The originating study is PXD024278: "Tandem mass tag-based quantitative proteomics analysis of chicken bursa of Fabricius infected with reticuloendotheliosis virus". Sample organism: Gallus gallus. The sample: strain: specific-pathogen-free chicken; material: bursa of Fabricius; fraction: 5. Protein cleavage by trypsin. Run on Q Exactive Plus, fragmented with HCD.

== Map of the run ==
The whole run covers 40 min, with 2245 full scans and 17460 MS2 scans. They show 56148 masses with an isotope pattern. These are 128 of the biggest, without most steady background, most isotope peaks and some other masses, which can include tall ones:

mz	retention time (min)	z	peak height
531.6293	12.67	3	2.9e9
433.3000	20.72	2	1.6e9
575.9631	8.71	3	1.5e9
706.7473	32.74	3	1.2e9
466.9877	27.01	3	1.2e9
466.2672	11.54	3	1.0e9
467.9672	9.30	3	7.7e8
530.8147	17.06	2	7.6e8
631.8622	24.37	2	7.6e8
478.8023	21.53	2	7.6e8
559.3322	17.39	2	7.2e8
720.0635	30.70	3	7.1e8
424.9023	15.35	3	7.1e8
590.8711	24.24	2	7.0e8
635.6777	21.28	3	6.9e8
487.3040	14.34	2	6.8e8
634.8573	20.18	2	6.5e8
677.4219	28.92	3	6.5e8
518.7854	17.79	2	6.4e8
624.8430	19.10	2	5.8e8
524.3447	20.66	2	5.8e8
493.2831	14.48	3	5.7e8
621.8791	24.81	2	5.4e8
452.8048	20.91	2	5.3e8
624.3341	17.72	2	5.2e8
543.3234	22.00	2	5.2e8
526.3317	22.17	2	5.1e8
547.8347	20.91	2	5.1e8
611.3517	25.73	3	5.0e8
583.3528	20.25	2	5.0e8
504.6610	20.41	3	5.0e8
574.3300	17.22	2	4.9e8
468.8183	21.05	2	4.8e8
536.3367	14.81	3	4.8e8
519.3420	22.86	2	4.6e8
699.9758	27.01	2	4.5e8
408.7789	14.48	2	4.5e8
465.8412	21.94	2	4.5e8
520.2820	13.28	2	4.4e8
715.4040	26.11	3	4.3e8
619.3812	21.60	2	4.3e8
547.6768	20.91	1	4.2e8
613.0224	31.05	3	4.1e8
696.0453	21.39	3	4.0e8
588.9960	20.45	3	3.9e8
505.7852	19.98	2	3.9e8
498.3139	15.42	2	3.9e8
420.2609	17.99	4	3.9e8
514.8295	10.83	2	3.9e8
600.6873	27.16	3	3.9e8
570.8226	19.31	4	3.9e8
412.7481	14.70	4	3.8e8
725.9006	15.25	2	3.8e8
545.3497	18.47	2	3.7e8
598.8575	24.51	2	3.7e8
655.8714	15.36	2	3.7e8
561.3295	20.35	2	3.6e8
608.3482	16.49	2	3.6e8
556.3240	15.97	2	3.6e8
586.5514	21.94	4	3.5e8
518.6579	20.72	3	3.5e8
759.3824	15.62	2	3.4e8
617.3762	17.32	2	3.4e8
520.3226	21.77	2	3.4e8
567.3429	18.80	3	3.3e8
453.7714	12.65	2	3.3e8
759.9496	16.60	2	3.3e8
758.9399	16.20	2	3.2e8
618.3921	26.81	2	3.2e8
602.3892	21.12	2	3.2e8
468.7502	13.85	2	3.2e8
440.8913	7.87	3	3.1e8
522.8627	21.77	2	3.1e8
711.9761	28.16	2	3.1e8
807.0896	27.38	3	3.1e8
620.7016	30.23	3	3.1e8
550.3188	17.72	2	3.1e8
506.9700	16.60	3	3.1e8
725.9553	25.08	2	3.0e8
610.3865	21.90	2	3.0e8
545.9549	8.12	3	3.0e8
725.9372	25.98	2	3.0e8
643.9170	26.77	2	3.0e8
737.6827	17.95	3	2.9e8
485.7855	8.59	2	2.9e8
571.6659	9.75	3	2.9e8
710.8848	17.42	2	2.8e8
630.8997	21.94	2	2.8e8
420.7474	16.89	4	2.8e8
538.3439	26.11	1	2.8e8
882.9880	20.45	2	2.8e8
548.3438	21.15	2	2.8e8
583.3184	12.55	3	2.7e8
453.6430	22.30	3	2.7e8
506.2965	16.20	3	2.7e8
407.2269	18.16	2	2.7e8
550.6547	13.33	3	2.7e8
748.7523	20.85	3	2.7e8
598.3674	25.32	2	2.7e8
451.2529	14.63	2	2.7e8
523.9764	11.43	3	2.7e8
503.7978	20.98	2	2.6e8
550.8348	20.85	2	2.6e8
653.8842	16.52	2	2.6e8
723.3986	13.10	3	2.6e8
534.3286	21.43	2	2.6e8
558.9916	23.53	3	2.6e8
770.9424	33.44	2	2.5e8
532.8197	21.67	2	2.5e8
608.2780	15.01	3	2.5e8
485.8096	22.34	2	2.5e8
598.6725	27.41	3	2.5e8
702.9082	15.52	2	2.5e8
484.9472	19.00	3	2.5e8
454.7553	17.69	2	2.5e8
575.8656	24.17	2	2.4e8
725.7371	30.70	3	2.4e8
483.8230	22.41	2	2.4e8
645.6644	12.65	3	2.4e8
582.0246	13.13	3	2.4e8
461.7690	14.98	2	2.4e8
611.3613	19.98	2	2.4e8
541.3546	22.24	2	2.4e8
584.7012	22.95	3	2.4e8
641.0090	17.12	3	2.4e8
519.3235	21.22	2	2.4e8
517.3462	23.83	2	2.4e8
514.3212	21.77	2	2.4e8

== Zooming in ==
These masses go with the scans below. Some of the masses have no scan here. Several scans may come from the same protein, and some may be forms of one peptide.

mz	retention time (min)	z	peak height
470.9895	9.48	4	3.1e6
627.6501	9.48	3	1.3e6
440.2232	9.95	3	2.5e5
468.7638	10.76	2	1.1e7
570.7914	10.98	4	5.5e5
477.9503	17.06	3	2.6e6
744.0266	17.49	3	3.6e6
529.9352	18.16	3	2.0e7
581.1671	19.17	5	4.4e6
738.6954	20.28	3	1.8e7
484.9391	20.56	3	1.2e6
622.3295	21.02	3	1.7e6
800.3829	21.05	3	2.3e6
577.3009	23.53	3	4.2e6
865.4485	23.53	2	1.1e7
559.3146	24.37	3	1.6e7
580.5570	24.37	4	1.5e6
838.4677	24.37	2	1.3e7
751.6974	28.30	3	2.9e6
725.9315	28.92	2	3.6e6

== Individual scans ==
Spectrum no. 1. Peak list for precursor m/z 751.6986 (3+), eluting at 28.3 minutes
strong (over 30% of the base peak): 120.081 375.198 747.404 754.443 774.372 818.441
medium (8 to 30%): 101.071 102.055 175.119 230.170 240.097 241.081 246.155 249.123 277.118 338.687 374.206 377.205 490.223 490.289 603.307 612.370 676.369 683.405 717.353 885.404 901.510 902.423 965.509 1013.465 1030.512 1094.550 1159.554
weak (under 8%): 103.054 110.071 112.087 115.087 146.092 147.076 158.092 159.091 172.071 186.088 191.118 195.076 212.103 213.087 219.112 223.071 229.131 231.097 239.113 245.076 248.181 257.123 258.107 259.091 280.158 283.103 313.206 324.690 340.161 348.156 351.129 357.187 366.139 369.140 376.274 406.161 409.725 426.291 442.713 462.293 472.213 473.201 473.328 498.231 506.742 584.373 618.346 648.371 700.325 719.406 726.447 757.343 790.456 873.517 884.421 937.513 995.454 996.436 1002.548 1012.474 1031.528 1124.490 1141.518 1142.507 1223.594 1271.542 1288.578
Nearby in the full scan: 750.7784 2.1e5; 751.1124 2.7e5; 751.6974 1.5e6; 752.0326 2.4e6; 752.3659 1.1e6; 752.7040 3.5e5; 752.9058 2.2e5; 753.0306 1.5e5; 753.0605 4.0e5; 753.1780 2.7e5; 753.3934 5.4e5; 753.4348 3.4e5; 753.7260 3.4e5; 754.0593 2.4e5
Call: (+229.16)-M(+15.99)LWAAFEEQQGNIDEAR (high)
Annotated peaks:
ion	m/z
F immonium	120.081
b5	818.441
y7	774.372
b4	747.404
y3	375.198
b5-CH4SO	754.443
y2	246.155
int(EQ-H2O)	240.097
b4-CH4SO	683.405
b3	676.369
y8	902.423
y1	175.119
y4	490.223
int(FE)	277.118
y8-NH3	885.404
b6	965.509
E immonium	102.055
b2	490.289
whole tag	230.170
int(EE-H2O)	241.081
b3-CH4SO	612.370
Q immonium	101.071
y9-NH3	1013.465
y6	717.353
b1	377.205
b6-CH4SO	901.510
y5	603.307
b7	1094.550
int(FE-CO)	249.123
int(AF-CO)	191.118
b2-CH4SO	426.291
int(EE)	259.091
int(AF)	219.112
int(EQ)	258.107
y11	1288.578
y3-H2O	357.187
y1-NH3	158.092
int(QQ)	257.123
b8	1223.594
W immonium	159.091
y8-H2O	884.421
int(FEE)	406.161
y2-NH3	229.131
y7-NH3	757.343
y10-NH3	1142.507
y8-H2O 2+	442.713
a3	648.371
y9-H2O 2+	506.742
y9-H2O	1012.474
int(DE)	245.076
int(AFE)	348.156
a6	937.513
R-NH3 immonium	112.087
int(GN)	172.071
y11-NH3	1271.542
y6-NH3	700.325
a2	462.293
y10-H2O	1141.518
y4-H2O	472.213
int(EE-CO)	231.097
int(QG)	186.088
a4	719.406
y4-NH3	473.201

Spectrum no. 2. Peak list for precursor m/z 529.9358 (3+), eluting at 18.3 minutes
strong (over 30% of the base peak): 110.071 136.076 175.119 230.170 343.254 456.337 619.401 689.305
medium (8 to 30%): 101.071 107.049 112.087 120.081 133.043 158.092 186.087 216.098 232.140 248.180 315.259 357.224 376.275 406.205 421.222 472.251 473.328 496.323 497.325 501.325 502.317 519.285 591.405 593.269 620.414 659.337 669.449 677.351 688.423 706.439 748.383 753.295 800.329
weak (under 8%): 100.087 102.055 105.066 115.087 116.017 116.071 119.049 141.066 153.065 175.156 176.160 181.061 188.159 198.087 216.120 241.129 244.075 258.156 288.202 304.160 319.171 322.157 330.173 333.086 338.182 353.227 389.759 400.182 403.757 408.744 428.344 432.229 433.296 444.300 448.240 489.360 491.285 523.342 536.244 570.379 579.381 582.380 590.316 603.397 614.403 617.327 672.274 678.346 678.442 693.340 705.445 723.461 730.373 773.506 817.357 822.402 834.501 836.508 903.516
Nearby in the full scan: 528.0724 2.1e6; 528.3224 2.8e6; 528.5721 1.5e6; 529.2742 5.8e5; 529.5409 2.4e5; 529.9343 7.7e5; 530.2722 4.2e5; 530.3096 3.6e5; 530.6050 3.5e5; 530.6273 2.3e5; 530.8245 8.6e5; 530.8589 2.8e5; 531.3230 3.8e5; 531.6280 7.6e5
Call: (+229.16)-ILYSQC(+57.02)GDVM(+15.99)R picked at isotope +1 (fairly high)
Annotated peaks:
ion	m/z
Y immonium	136.076
b2	456.337
whole tag	230.170
b1	343.254
b3	619.401
y6-CH4SO	689.305
y1	175.119
y3-CH4SO	357.224
a1	315.259
C(cam) immonium	133.043
Q immonium	101.071
y5	593.269
b4-H2O	688.423
b4	706.439
y1-NH3	158.092
y3	421.222
y6	753.295
y4-CH4SO	472.251
a3	591.405
R-NH3 immonium	112.087
int(C(+57.02)GD)	333.086
a2	428.344
y4	536.244
y2	322.157
y2-CH4SO	258.156
y2-NH3 2+	153.065
y7-CH4SO	817.357
a4	678.442
Probable co-eluting peptide: (+229.16)-MSAASAYGTLSGSR, charge 3, m/z 529.94; its peaks: y3 319.171, y4 406.205, b2 448.240, y5 519.285, b4 590.316, b5 677.351, b6 748.383

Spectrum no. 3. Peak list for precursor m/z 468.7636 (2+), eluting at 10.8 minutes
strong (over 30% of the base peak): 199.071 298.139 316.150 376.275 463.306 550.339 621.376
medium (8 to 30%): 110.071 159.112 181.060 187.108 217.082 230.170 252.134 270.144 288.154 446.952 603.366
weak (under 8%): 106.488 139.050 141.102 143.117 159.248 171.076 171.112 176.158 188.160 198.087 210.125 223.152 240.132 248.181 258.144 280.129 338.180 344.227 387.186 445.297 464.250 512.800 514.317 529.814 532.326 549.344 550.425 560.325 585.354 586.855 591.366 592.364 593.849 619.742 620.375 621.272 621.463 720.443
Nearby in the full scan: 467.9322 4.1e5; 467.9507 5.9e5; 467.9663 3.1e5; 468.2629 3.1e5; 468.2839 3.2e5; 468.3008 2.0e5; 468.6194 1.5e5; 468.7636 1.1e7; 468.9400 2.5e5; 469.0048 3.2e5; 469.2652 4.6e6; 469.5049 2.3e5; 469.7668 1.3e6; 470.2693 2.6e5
Call: (+42.01)-SSVASSK(+229.16) (high)
Annotated peaks:
ion	m/z
y4	621.376
y3	550.339
b3-H2O	298.139
y2	463.306
b3	316.150
b2-H2O	199.071
y1	376.275
whole tag	230.170
int(SV-CO)	159.112
a3	288.154
y4-H2O	603.366
b2	217.082
int(SV)	187.108
b4	387.186
y3-H2O	532.326
y2-H2O	445.297
int(VA)	171.112
y5	720.443
int(VA-CO)	143.117
int(SVA)	258.144
int(SVA-H2O)	240.132

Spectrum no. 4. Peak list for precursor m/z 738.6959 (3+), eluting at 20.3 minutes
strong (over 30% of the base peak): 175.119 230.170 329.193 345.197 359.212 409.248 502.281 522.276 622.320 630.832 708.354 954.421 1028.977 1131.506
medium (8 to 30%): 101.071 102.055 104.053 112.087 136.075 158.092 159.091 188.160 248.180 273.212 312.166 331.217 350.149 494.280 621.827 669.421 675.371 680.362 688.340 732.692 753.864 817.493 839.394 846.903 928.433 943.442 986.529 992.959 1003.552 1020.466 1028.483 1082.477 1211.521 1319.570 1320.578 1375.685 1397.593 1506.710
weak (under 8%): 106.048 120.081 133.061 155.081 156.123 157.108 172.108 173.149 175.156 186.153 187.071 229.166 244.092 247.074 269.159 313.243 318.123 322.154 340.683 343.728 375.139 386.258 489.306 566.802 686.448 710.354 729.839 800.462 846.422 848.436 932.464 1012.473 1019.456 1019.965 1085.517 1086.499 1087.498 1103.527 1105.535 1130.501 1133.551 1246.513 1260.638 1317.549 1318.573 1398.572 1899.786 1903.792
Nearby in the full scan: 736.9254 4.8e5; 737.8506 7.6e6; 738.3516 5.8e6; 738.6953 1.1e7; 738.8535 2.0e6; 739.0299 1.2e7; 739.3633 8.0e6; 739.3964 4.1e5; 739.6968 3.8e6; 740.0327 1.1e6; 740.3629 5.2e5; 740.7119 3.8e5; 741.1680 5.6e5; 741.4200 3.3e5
Call: (+229.16)-EYWMDQEGEMK(+229.16)PGR (high)
Annotated peaks:
ion	m/z
whole tag	230.170
y9 2+	630.832
b5	954.421
y3	329.193
y7 2+	502.281
b3	708.354
b1	359.212
b2	522.276
y9-NH3 2+	622.320
y1	175.119
y5 2+	409.248
y3-NH3	312.166
b4	839.394
y13 2+	928.433
b11 2+	943.442
a1	331.217
y9-H2O 2+	621.827
y7	1003.552
W immonium	159.091
parent-H2O 3+	732.692
y12 2+	846.903
y11 2+	753.864
M immonium	104.053
y5	817.493
b6	1082.477
int(GEMK(+229.16))	675.371
R-NH3 immonium	112.087
a3	680.362
b7	1211.521
Y immonium	136.075
a2	494.280
Q immonium	101.071
y10	1375.685
int(YW)	350.149
E immonium	102.055
y4-NH3	669.421
y1-NH3	158.092
y10 2+	688.340
b9	1397.593
y7-NH3	986.529
y11	1506.710
int(MK(+229.16))	489.306
int(YW-CO)	322.154
y4 2+	343.728
y4	686.448
y8 2+	566.802
y5-NH3	800.462
int(EG)	187.071
y1-H2O	157.108
int(DQ)	244.092
int(MD)	247.074
int(PG)	155.081

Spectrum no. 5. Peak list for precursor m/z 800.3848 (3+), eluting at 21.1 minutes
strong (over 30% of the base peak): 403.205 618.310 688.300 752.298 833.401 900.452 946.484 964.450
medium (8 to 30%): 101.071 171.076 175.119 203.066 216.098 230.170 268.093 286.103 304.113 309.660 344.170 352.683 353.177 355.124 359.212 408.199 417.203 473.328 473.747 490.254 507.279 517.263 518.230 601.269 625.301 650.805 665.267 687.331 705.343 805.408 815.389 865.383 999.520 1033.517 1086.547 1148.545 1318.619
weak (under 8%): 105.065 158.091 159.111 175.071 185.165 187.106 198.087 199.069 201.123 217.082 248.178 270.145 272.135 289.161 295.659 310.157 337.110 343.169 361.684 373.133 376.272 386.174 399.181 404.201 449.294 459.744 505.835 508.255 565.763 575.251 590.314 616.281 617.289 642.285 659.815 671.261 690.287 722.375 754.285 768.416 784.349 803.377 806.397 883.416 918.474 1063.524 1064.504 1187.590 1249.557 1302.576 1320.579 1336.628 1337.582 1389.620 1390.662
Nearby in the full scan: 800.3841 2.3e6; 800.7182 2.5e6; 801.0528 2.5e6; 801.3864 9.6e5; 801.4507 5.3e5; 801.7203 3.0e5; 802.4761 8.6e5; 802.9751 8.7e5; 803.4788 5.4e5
Call: (+229.16)-EMQSQISDTSVVLSM(+15.99)DNNR (high)
Annotated peaks:
ion	m/z
b5	833.401
y6-CH4SO	688.300
y8-CH4SO	900.452
b6	946.484
b3	618.310
y3	403.205
y6	752.298
y8	964.450
y7	865.383
b2	490.254
b4	705.343
a5	805.408
int(SDT-H2O)	286.103
b10-H2O	1318.619
b8	1148.545
whole tag	230.170
int(SD)	203.066
y9-CH4SO	999.520
b1	359.212
y4	518.230
b7	1033.517
y1	175.119
Q immonium	101.071
y5	665.267
int(SDT)	304.113
y10-CH4SO	1086.547
b5-H2O	815.389
y5-CH4SO	601.269
b4-H2O	687.331
int(QS)	216.098
int(IS)	201.123
int(DT)	217.082
int(QS-H2O)	198.087
y9	1063.524
b10	1336.628
int(SD-CO)	175.071
y2	289.161
a3	590.314
y2-NH3	272.135
y3-NH3	386.174
y1-NH3	158.091
int(SV)	187.106
int(DT-H2O)	199.069
int(SV-CO)	159.111

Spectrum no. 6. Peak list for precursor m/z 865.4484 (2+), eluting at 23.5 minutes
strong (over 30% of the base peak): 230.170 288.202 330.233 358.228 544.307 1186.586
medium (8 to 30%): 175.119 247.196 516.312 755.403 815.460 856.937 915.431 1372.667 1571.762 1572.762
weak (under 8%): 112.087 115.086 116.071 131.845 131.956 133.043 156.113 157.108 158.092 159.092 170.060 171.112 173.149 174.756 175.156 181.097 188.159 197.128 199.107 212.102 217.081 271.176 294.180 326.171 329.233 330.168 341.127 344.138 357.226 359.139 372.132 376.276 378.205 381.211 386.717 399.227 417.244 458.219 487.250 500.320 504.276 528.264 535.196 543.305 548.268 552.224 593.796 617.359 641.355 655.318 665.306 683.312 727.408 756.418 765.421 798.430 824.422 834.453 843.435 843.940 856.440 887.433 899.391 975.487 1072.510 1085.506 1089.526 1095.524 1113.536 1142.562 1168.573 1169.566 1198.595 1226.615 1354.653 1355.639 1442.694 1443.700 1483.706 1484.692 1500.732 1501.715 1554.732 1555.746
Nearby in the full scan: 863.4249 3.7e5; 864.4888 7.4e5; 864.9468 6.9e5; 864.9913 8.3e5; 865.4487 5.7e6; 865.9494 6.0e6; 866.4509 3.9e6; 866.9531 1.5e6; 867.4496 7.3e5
Call: (+229.16)-QWPNC(+57.02)PTISEIR (high)
Annotated peaks:
ion	m/z
b1	358.228
y10	1186.586
whole tag	230.170
b2	544.307
y2	288.202
a1	330.233
y1	175.119
a2	516.312
y11	1372.667
y7	815.460
b5	915.431
parent-NH3 2+	856.937
b4	755.403
y2-NH3	271.176
y4	504.276
a5	887.433
y8	975.487
int(PNC(+57.02))	372.132
b7	1113.536
y9	1089.526
int(PN)	212.102
y1-NH3	158.092
b10 iso1	1443.700
y11-NH3	1355.639
y10-NH3	1169.566
parent-H2O 2+	856.440
W immonium	159.092
b10	1442.694
int(SE)	217.081
int(PT)	199.107
b7-H2O	1095.524
y9-NH3	1072.510
int(PT-H2O)	181.097
y7-NH3	798.430
y5	617.359
C(cam) immonium	133.043
b8	1226.615
y3	417.244
y7-H2O 2+	399.227
y10 2+	593.796
y10-H2O	1168.573
R-NH3 immonium	112.087
b3	641.355
y4-NH3	487.250
int(PTISE)	528.264
int(PT-CO)	171.112
y11-H2O	1354.653
int(C(+57.02)PT-H2O)	341.127
int(PNC(+57.02)PTI)	683.312
int(ISE)	330.168
int(C(+57.02)PT)	359.139
a4	727.408
y1-H2O	157.108

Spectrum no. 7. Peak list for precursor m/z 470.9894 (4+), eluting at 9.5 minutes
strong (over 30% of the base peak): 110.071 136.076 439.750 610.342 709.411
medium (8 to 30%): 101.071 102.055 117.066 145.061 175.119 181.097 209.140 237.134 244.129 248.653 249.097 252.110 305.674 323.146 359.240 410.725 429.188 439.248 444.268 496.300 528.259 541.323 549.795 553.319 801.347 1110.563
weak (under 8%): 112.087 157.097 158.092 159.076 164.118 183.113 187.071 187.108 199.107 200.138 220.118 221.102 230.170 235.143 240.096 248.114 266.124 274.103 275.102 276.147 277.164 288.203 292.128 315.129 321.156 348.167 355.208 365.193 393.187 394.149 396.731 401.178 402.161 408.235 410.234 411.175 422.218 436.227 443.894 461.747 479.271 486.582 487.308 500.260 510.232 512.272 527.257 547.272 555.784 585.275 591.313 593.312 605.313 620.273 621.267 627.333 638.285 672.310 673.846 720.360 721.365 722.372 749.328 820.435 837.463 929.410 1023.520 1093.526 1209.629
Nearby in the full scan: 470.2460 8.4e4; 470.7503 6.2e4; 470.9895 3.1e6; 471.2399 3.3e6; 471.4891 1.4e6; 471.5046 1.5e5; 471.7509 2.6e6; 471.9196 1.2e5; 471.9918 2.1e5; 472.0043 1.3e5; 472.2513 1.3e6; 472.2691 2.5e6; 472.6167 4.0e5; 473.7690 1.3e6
Call: SGVYQHVSGEQVGGHAIR (high)
Annotated peaks:
ion	m/z
y6	610.342
H immonium	110.071
Y immonium	136.076
y7	709.411
y1	175.119
b2	145.061
a2	117.066
int(HV-CO)	209.140
int(YQH)	429.188
int(HV)	237.134
Q immonium	101.071
y3	359.240
y5	553.319
y6 2+	305.674
y11	1110.563
y4 2+	248.653
int(GGHA)	323.146
y8-NH3 2+	410.725
E immonium	102.055
int(GGH)	252.110
b3	244.129
int(VYQH)	528.259
y4	496.300
int(YQ)	292.128
y11 2+	555.784
y13 2+	673.846
y8	837.463
int(GE)	187.071
y8-NH3	820.435
y2	288.203
int(GV)	157.097
y12 2+	605.313
int(QH)	266.124
y6-NH3	593.312
int(SGEQ)	402.161
int(SGE)	274.103
y7 2+	355.208
y5 2+	277.164
y1-NH3	158.092
int(QHV)	365.193
b6	672.310
int(GEQ)	315.129
int(GE-CO)	159.076
y12	1209.629
y4-NH3	479.271
y11-NH3 2+	547.272
int(VS)	187.108
R-NH3 immonium	112.087
y10 2+	512.272

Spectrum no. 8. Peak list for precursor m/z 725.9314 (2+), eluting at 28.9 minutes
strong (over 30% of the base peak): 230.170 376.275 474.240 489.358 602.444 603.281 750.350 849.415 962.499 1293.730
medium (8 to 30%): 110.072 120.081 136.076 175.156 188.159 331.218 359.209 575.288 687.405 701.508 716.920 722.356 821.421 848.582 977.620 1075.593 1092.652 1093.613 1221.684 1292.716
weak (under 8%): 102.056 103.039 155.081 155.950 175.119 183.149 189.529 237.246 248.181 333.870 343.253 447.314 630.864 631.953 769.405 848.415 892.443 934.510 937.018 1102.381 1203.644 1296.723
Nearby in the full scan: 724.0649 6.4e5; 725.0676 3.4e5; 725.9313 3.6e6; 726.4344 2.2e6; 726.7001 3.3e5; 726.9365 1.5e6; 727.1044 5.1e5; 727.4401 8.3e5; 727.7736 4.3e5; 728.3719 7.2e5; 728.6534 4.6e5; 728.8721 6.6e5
Call: (+229.16)-EN(+0.98)EFVLLK(+229.16) (low) / (+229.16)-EN(+0.98)EFVLIK(+229.16) (low) / (+229.16)-EN(+0.98)EFVILK(+229.16) (very low)
Annotated peaks (first sequence):
ion	m/z
whole tag	230.170
y1	376.275
b2	474.240
b6	962.499
b5	849.415
b4	750.350
y3	602.444
y2	489.358
b3	603.281
b7	1075.593
b1	359.209
y6	977.620
y4	701.508
y7	1092.652
F immonium	120.081
parent-H2O 2+	716.920
a4	722.356
a1	331.218
a5	821.421
a3	575.288
y5	848.582
a6	934.510
E immonium	102.056

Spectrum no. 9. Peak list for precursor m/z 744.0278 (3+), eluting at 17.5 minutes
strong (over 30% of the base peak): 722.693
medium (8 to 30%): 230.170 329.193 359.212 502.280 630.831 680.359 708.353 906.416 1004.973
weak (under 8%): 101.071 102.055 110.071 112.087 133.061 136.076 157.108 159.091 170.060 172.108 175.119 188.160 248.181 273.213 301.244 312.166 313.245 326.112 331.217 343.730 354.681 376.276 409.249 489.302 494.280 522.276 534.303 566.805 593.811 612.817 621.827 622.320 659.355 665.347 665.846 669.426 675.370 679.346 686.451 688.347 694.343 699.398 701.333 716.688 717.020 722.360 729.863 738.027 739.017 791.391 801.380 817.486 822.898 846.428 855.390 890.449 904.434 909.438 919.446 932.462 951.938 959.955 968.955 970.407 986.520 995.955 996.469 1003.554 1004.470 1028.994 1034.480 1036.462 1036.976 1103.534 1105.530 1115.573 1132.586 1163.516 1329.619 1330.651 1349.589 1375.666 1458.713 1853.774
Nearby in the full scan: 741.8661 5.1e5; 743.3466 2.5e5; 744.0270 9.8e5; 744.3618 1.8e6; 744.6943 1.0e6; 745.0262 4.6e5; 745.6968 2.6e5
Compared with scan 4, this peptide measures about 16.00 Da heavier. Recurring here: that scan's y4 2+, y5, y5 2+, y7, y7 2+, y8 2+, y9 2+ and y10 2+. Shifted by that mass: scan 4's b4 to 855.390, b5 to 970.407.
Call: (+229.16)-EYWM(+15.99)DQEGEMK(+229.16)PGR (high)
Annotated peaks:
ion	m/z
parent-CH4SO 3+	722.693
y9 2+	630.831
whole tag	230.170
y7 2+	502.280
b5-CH4SO	906.416
b1	359.212
y3	329.193
a3	680.359
b3	708.353
y1	175.119
b2	522.276
y5 2+	409.249
y9-NH3 2+	622.320
y3-NH3	312.166
a2	494.280
a1	331.217
y7	1003.554
b4-CH4SO	791.391
y9-H2O 2+	621.827
b5	970.407
b7-CH4SO	1163.516
W immonium	159.091
y10-H2O 2+	679.346
E immonium	102.055
b6-CH4SO	1034.480
y7-NH3	986.520
int(GEMK(+229.16))	675.370
y10 2+	688.347
R-NH3 immonium	112.087
y5	817.486
y4 2+	343.730
Q immonium	101.071
Y immonium	136.076
y8	1132.586
b4	855.390
y4	686.451
b9-CH4SO	1349.589
parent-H2O 3+	738.027
y8 2+	566.805
y11-CH4SO	1458.713
y1-H2O	157.108
y4-NH3	669.426
y8-NH3	1115.573

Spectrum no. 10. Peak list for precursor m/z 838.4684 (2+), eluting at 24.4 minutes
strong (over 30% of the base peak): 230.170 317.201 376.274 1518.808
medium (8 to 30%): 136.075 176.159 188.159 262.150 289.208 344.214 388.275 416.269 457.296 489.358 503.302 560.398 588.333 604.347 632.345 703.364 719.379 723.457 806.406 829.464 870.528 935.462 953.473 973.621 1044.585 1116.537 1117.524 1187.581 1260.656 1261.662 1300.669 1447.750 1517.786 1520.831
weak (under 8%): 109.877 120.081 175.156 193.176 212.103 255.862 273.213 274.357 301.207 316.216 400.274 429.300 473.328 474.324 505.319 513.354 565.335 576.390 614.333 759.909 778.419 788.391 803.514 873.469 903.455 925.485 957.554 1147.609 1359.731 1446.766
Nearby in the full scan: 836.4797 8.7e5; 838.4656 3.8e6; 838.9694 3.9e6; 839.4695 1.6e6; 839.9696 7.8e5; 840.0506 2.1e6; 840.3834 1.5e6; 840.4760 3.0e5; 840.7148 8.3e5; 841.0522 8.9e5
Call: (+229.16)-SVSESSFYAIK(+229.16) (high)
Annotated peaks:
ion	m/z
whole tag	230.170
y1	376.274
b1	317.201
y2	489.358
b9	1187.581
y3	560.398
b7	953.473
b4	632.345
b2	416.269
parent-H2O 2+	829.464
b8	1116.537
y4	723.457
b6	806.406
b3	503.302
y7	1044.585
y9 iso1	1261.662
a1	289.208
b5	719.379
b10	1300.669
y9	1260.656
a2	388.275
Y immonium	136.075
a4	604.347
b7-H2O	935.462
y5	870.528
b6-H2O	788.391
y6	957.554
F immonium	120.081
a7	925.485
b4-H2O	614.333
y10	1359.731

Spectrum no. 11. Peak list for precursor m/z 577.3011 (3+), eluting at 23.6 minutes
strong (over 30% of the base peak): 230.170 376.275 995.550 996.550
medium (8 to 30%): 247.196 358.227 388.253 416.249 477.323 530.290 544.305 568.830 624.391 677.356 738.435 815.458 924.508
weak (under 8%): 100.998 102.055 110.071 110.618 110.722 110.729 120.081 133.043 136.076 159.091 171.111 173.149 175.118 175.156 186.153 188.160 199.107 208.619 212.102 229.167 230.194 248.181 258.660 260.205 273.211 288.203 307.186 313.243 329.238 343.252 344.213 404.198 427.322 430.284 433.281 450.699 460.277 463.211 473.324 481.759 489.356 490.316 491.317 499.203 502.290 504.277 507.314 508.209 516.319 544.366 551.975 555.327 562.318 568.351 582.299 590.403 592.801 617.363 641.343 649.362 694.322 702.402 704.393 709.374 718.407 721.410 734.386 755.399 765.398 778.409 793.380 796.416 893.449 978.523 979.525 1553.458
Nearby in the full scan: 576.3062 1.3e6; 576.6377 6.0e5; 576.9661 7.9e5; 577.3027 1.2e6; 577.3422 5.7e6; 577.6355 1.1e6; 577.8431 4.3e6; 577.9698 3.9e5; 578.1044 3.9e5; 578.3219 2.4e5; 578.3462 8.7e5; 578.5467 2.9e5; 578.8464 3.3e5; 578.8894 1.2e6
The same neutral mass as scan 6, in a different charge state and at about the same time. The peaks in common include scan 6's b1, b2, b4, y1, y2, y4, y5 and y7.
Call: (+229.16)-QWPNC(+57.02)PTISEIR (fairly high)
Annotated peaks:
ion	m/z
whole tag	230.170
b2	544.305
b1	358.227
y7	815.458
C(cam) immonium	133.043
y4	504.277
y2	288.203
y6	718.407
y1	175.118
b4	755.399
E immonium	102.055
W immonium	159.091
y5	617.363

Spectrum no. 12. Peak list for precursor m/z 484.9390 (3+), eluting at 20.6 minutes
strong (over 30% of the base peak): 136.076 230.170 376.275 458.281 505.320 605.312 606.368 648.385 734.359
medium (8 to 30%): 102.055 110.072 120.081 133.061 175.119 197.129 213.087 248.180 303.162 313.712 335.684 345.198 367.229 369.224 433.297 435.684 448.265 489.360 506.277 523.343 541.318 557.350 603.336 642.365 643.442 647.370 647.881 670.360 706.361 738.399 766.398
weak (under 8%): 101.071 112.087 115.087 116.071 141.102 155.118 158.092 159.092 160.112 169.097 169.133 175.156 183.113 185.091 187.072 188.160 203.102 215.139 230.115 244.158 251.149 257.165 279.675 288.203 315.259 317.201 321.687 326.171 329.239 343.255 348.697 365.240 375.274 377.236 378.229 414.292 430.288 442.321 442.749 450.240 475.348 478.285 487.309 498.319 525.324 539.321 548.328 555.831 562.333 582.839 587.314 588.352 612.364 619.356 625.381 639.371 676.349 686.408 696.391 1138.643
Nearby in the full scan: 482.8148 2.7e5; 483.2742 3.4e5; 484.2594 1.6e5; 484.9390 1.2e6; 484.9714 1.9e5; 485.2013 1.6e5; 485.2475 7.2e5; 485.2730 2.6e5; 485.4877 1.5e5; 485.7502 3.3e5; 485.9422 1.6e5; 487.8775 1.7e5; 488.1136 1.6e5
Call: (+229.16)-DLM(+15.99)EITEK(+229.16) (high)
Annotated peaks:
ion	m/z
y1	376.275
y3	606.368
whole tag	230.170
b2	458.281
b4	734.359
y2	505.320
b3	605.312
b4-CH4SO	670.360
E immonium	102.055
b3-CH4SO	541.318
b1	345.198
a4	706.361
y2-H2O	487.309
a2	430.288
y2-H2O 2+	244.158
y3-H2O	588.352
a1	317.201

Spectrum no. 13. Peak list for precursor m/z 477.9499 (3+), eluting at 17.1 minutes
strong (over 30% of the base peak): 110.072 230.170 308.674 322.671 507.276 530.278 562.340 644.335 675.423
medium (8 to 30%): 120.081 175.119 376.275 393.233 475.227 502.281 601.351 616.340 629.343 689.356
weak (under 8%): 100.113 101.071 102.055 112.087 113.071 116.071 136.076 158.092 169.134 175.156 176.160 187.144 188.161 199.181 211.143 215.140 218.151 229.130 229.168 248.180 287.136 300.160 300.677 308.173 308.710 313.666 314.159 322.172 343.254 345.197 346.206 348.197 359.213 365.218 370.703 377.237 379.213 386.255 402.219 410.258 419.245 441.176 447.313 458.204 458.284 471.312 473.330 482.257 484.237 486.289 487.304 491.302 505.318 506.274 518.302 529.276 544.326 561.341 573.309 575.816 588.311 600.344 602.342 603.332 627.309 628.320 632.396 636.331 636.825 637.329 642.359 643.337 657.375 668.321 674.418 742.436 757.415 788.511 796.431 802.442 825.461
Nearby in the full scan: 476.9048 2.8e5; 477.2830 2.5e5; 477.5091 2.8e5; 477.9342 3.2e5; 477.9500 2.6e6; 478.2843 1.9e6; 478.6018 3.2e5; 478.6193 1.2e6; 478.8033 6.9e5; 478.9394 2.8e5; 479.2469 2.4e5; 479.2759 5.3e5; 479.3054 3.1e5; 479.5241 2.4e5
Call: (+229.16)-YNHLLGEK(+229.16) (high)
Annotated peaks:
ion	m/z
H immonium	110.072
b2	507.276
y3	562.340
b3	644.335
b3 2+	322.671
y4	675.423
whole tag	230.170
y1	376.275
a3	616.340
b1	393.233
y2	505.318
b3-NH3	627.309
b4 2+	379.213
E immonium	102.055
y5	788.511
Y immonium	136.076
b3-NH3 2+	314.159
b4	757.415
y3-H2O	544.326
b3-H2O 2+	313.666
b4-NH3 2+	370.703
y2-H2O	487.304

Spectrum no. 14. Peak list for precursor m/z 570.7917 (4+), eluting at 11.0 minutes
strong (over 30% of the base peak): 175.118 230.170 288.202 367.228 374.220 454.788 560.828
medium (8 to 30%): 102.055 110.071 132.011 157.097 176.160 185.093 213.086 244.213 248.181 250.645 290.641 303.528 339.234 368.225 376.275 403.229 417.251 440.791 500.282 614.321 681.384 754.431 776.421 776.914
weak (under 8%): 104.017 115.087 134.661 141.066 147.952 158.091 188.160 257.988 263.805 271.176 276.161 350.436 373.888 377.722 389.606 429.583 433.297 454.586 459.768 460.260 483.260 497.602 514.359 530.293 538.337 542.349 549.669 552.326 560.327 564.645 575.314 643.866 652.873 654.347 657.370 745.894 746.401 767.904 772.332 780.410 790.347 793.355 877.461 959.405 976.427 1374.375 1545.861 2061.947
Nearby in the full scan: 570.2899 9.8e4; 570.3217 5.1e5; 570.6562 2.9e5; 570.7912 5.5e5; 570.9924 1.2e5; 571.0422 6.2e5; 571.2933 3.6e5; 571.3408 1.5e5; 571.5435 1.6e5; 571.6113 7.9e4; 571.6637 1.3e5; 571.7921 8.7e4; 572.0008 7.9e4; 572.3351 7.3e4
Call: none found

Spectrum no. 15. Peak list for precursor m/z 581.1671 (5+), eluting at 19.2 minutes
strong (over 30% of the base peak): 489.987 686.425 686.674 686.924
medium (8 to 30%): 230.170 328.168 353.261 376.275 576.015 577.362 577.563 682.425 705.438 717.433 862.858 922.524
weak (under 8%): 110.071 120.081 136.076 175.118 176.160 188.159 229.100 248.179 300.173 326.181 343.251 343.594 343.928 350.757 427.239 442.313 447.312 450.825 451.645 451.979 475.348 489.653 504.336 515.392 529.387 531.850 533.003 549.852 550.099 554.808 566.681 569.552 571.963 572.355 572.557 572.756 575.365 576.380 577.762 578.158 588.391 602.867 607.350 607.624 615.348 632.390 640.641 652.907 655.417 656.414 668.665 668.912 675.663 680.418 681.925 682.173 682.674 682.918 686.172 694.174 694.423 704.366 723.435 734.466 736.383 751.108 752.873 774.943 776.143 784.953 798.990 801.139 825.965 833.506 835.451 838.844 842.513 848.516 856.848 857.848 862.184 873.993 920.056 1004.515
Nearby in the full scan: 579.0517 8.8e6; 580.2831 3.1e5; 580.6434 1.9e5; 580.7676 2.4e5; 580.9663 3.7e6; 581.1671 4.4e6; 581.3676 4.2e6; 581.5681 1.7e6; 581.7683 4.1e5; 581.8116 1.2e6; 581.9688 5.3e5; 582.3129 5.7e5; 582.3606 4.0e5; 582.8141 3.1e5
Call: (+229.16)-LK(+229.16)K(+229.16)PPTDEEIK(+229.16)ETVK(+229.16) picked at isotope +1 (high)
Annotated peaks:
ion	m/z
b7 3+	489.987
whole tag	230.170
y1	376.275
parent-H2O 5+	577.362
y8 2+	717.433
b3 3+	353.261
parent-NH3 5+	577.563
b9 3+	576.015
y12 2+	922.524
y4	705.438
y2	475.348
y3	576.380
y5 2+	531.850
y6 2+	588.391
b3 2+	529.387
y7 2+	652.907
y9 2+	774.943
b7 2+	734.466
parent-NH3 5+ iso1	577.762
b14 3+	842.513
y11 2+	873.993
b8 2+	798.990
b8 3+	533.003
b10 2+	920.056
y12 3+	615.348
b6 3+ iso1	451.979
b6 3+	451.645
b1	343.251
b2 2+	350.757

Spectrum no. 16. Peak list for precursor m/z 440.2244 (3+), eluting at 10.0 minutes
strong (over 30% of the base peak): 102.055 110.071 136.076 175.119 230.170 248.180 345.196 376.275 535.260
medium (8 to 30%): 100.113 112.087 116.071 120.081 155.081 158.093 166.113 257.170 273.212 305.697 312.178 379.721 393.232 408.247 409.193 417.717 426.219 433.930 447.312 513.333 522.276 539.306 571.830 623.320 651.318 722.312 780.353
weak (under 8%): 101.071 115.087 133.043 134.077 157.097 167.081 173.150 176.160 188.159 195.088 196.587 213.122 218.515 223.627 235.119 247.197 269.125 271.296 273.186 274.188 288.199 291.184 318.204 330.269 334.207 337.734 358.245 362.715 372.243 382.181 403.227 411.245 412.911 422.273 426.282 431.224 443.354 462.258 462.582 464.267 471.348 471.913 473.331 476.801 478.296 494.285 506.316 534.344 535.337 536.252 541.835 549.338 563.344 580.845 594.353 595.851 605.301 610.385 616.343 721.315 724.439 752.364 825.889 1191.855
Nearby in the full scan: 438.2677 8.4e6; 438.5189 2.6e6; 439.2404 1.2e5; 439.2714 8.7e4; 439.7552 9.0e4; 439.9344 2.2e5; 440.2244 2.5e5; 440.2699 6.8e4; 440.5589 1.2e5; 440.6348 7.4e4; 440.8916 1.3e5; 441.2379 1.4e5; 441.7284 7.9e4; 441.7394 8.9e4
Call: (+229.16)-YEEEINHR (high)
Annotated peaks:
ion	m/z
H immonium	110.071
whole tag	230.170
y1	175.119
E immonium	102.055
Y immonium	136.076
b2	522.276
b3	651.318
y3	426.219
y1-NH3	158.093
b1	393.232
y2	312.178
b4	780.353
R-NH3 immonium	112.087
y3-NH3	409.193
y4	539.306
a3	623.320
a4	752.364
a2	494.285

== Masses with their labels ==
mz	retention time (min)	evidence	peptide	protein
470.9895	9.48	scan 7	SGVYQHVSGEQVGGHAIR	CTSB
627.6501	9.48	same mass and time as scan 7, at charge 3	SGVYQHVSGEQVGGHAIR	CTSB
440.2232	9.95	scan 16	(+229.16)-YEEEINHR	KRT8 (or a close relative)
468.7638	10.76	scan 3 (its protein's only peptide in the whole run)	(+42.01)-SSVASSK(+229.16)	DEK (rests on one peptide)
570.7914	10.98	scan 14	unknown	-
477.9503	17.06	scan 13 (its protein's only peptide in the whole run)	(+229.16)-YNHLLGEK(+229.16)	CEP55 (rests on one peptide)
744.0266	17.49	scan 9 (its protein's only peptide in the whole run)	(+229.16)-EYWM(+15.99)DQEGEMK(+229.16)PGR	Activated RNA polymerase II transcriptional coactivator p15 (A0A8V0YF44) (rests on one peptide)
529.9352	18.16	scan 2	(+229.16)-ILYSQC(+57.02)GDVM(+15.99)R picked at isotope +1	MYL6
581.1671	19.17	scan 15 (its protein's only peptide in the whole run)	(+229.16)-LK(+229.16)K(+229.16)PPTDEEIK(+229.16)ETVK(+229.16) picked at isotope +1	DEK (rests on one peptide)
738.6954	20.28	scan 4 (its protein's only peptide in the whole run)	(+229.16)-EYWMDQEGEMK(+229.16)PGR	Activated RNA polymerase II transcriptional coactivator p15 (A0A8V0YF44) (rests on one peptide)
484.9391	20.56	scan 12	(+229.16)-DLM(+15.99)EITEK(+229.16)	CHST4
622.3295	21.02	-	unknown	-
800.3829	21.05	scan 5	(+229.16)-EMQSQISDTSVVLSM(+15.99)DNNR	KRT8 (or a close relative)
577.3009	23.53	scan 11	(+229.16)-QWPNC(+57.02)PTISEIR	CTSB
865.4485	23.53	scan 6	(+229.16)-QWPNC(+57.02)PTISEIR	CTSB
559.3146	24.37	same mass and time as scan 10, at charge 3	(+229.16)-SVSESSFYAIK(+229.16)	FAM179B
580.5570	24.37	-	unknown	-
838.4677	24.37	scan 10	(+229.16)-SVSESSFYAIK(+229.16)	FAM179B
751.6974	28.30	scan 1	(+229.16)-M(+15.99)LWAAFEEQQGNIDEAR	FAM179B
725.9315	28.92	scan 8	(+229.16)-EN(+0.98)EFVLLK(+229.16) (I or L uncertain)	KRT8 (or a close relative)

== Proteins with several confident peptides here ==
- Scans 1 and 10: 2 peptides of Pre-mRNA-processing factor 39 (FAM179B, A0A3Q2U6Y4). These scans cover residues 437-453 and 499-509 of its 680 residues.
- Scans 3 and 15: 2 peptides of Protein DEK (DEK, A0A8V0Y1P8). These scans cover residues 2-8 and 310-324 of its 566 residues.
- Scans 5, 8 and 16: 3 peptides of Keratin, type II cytoskeletal 8 (KRT8, A0A8V0ZQC1). These scans cover residues 181-188, 192-199 and 236-254 of its 476 residues.
- Scans 6, 7 and 11: 2 peptides of Cathepsin B (CTSB, P43233). These scans cover residues 89-100 and 265-282 of its 340 residues.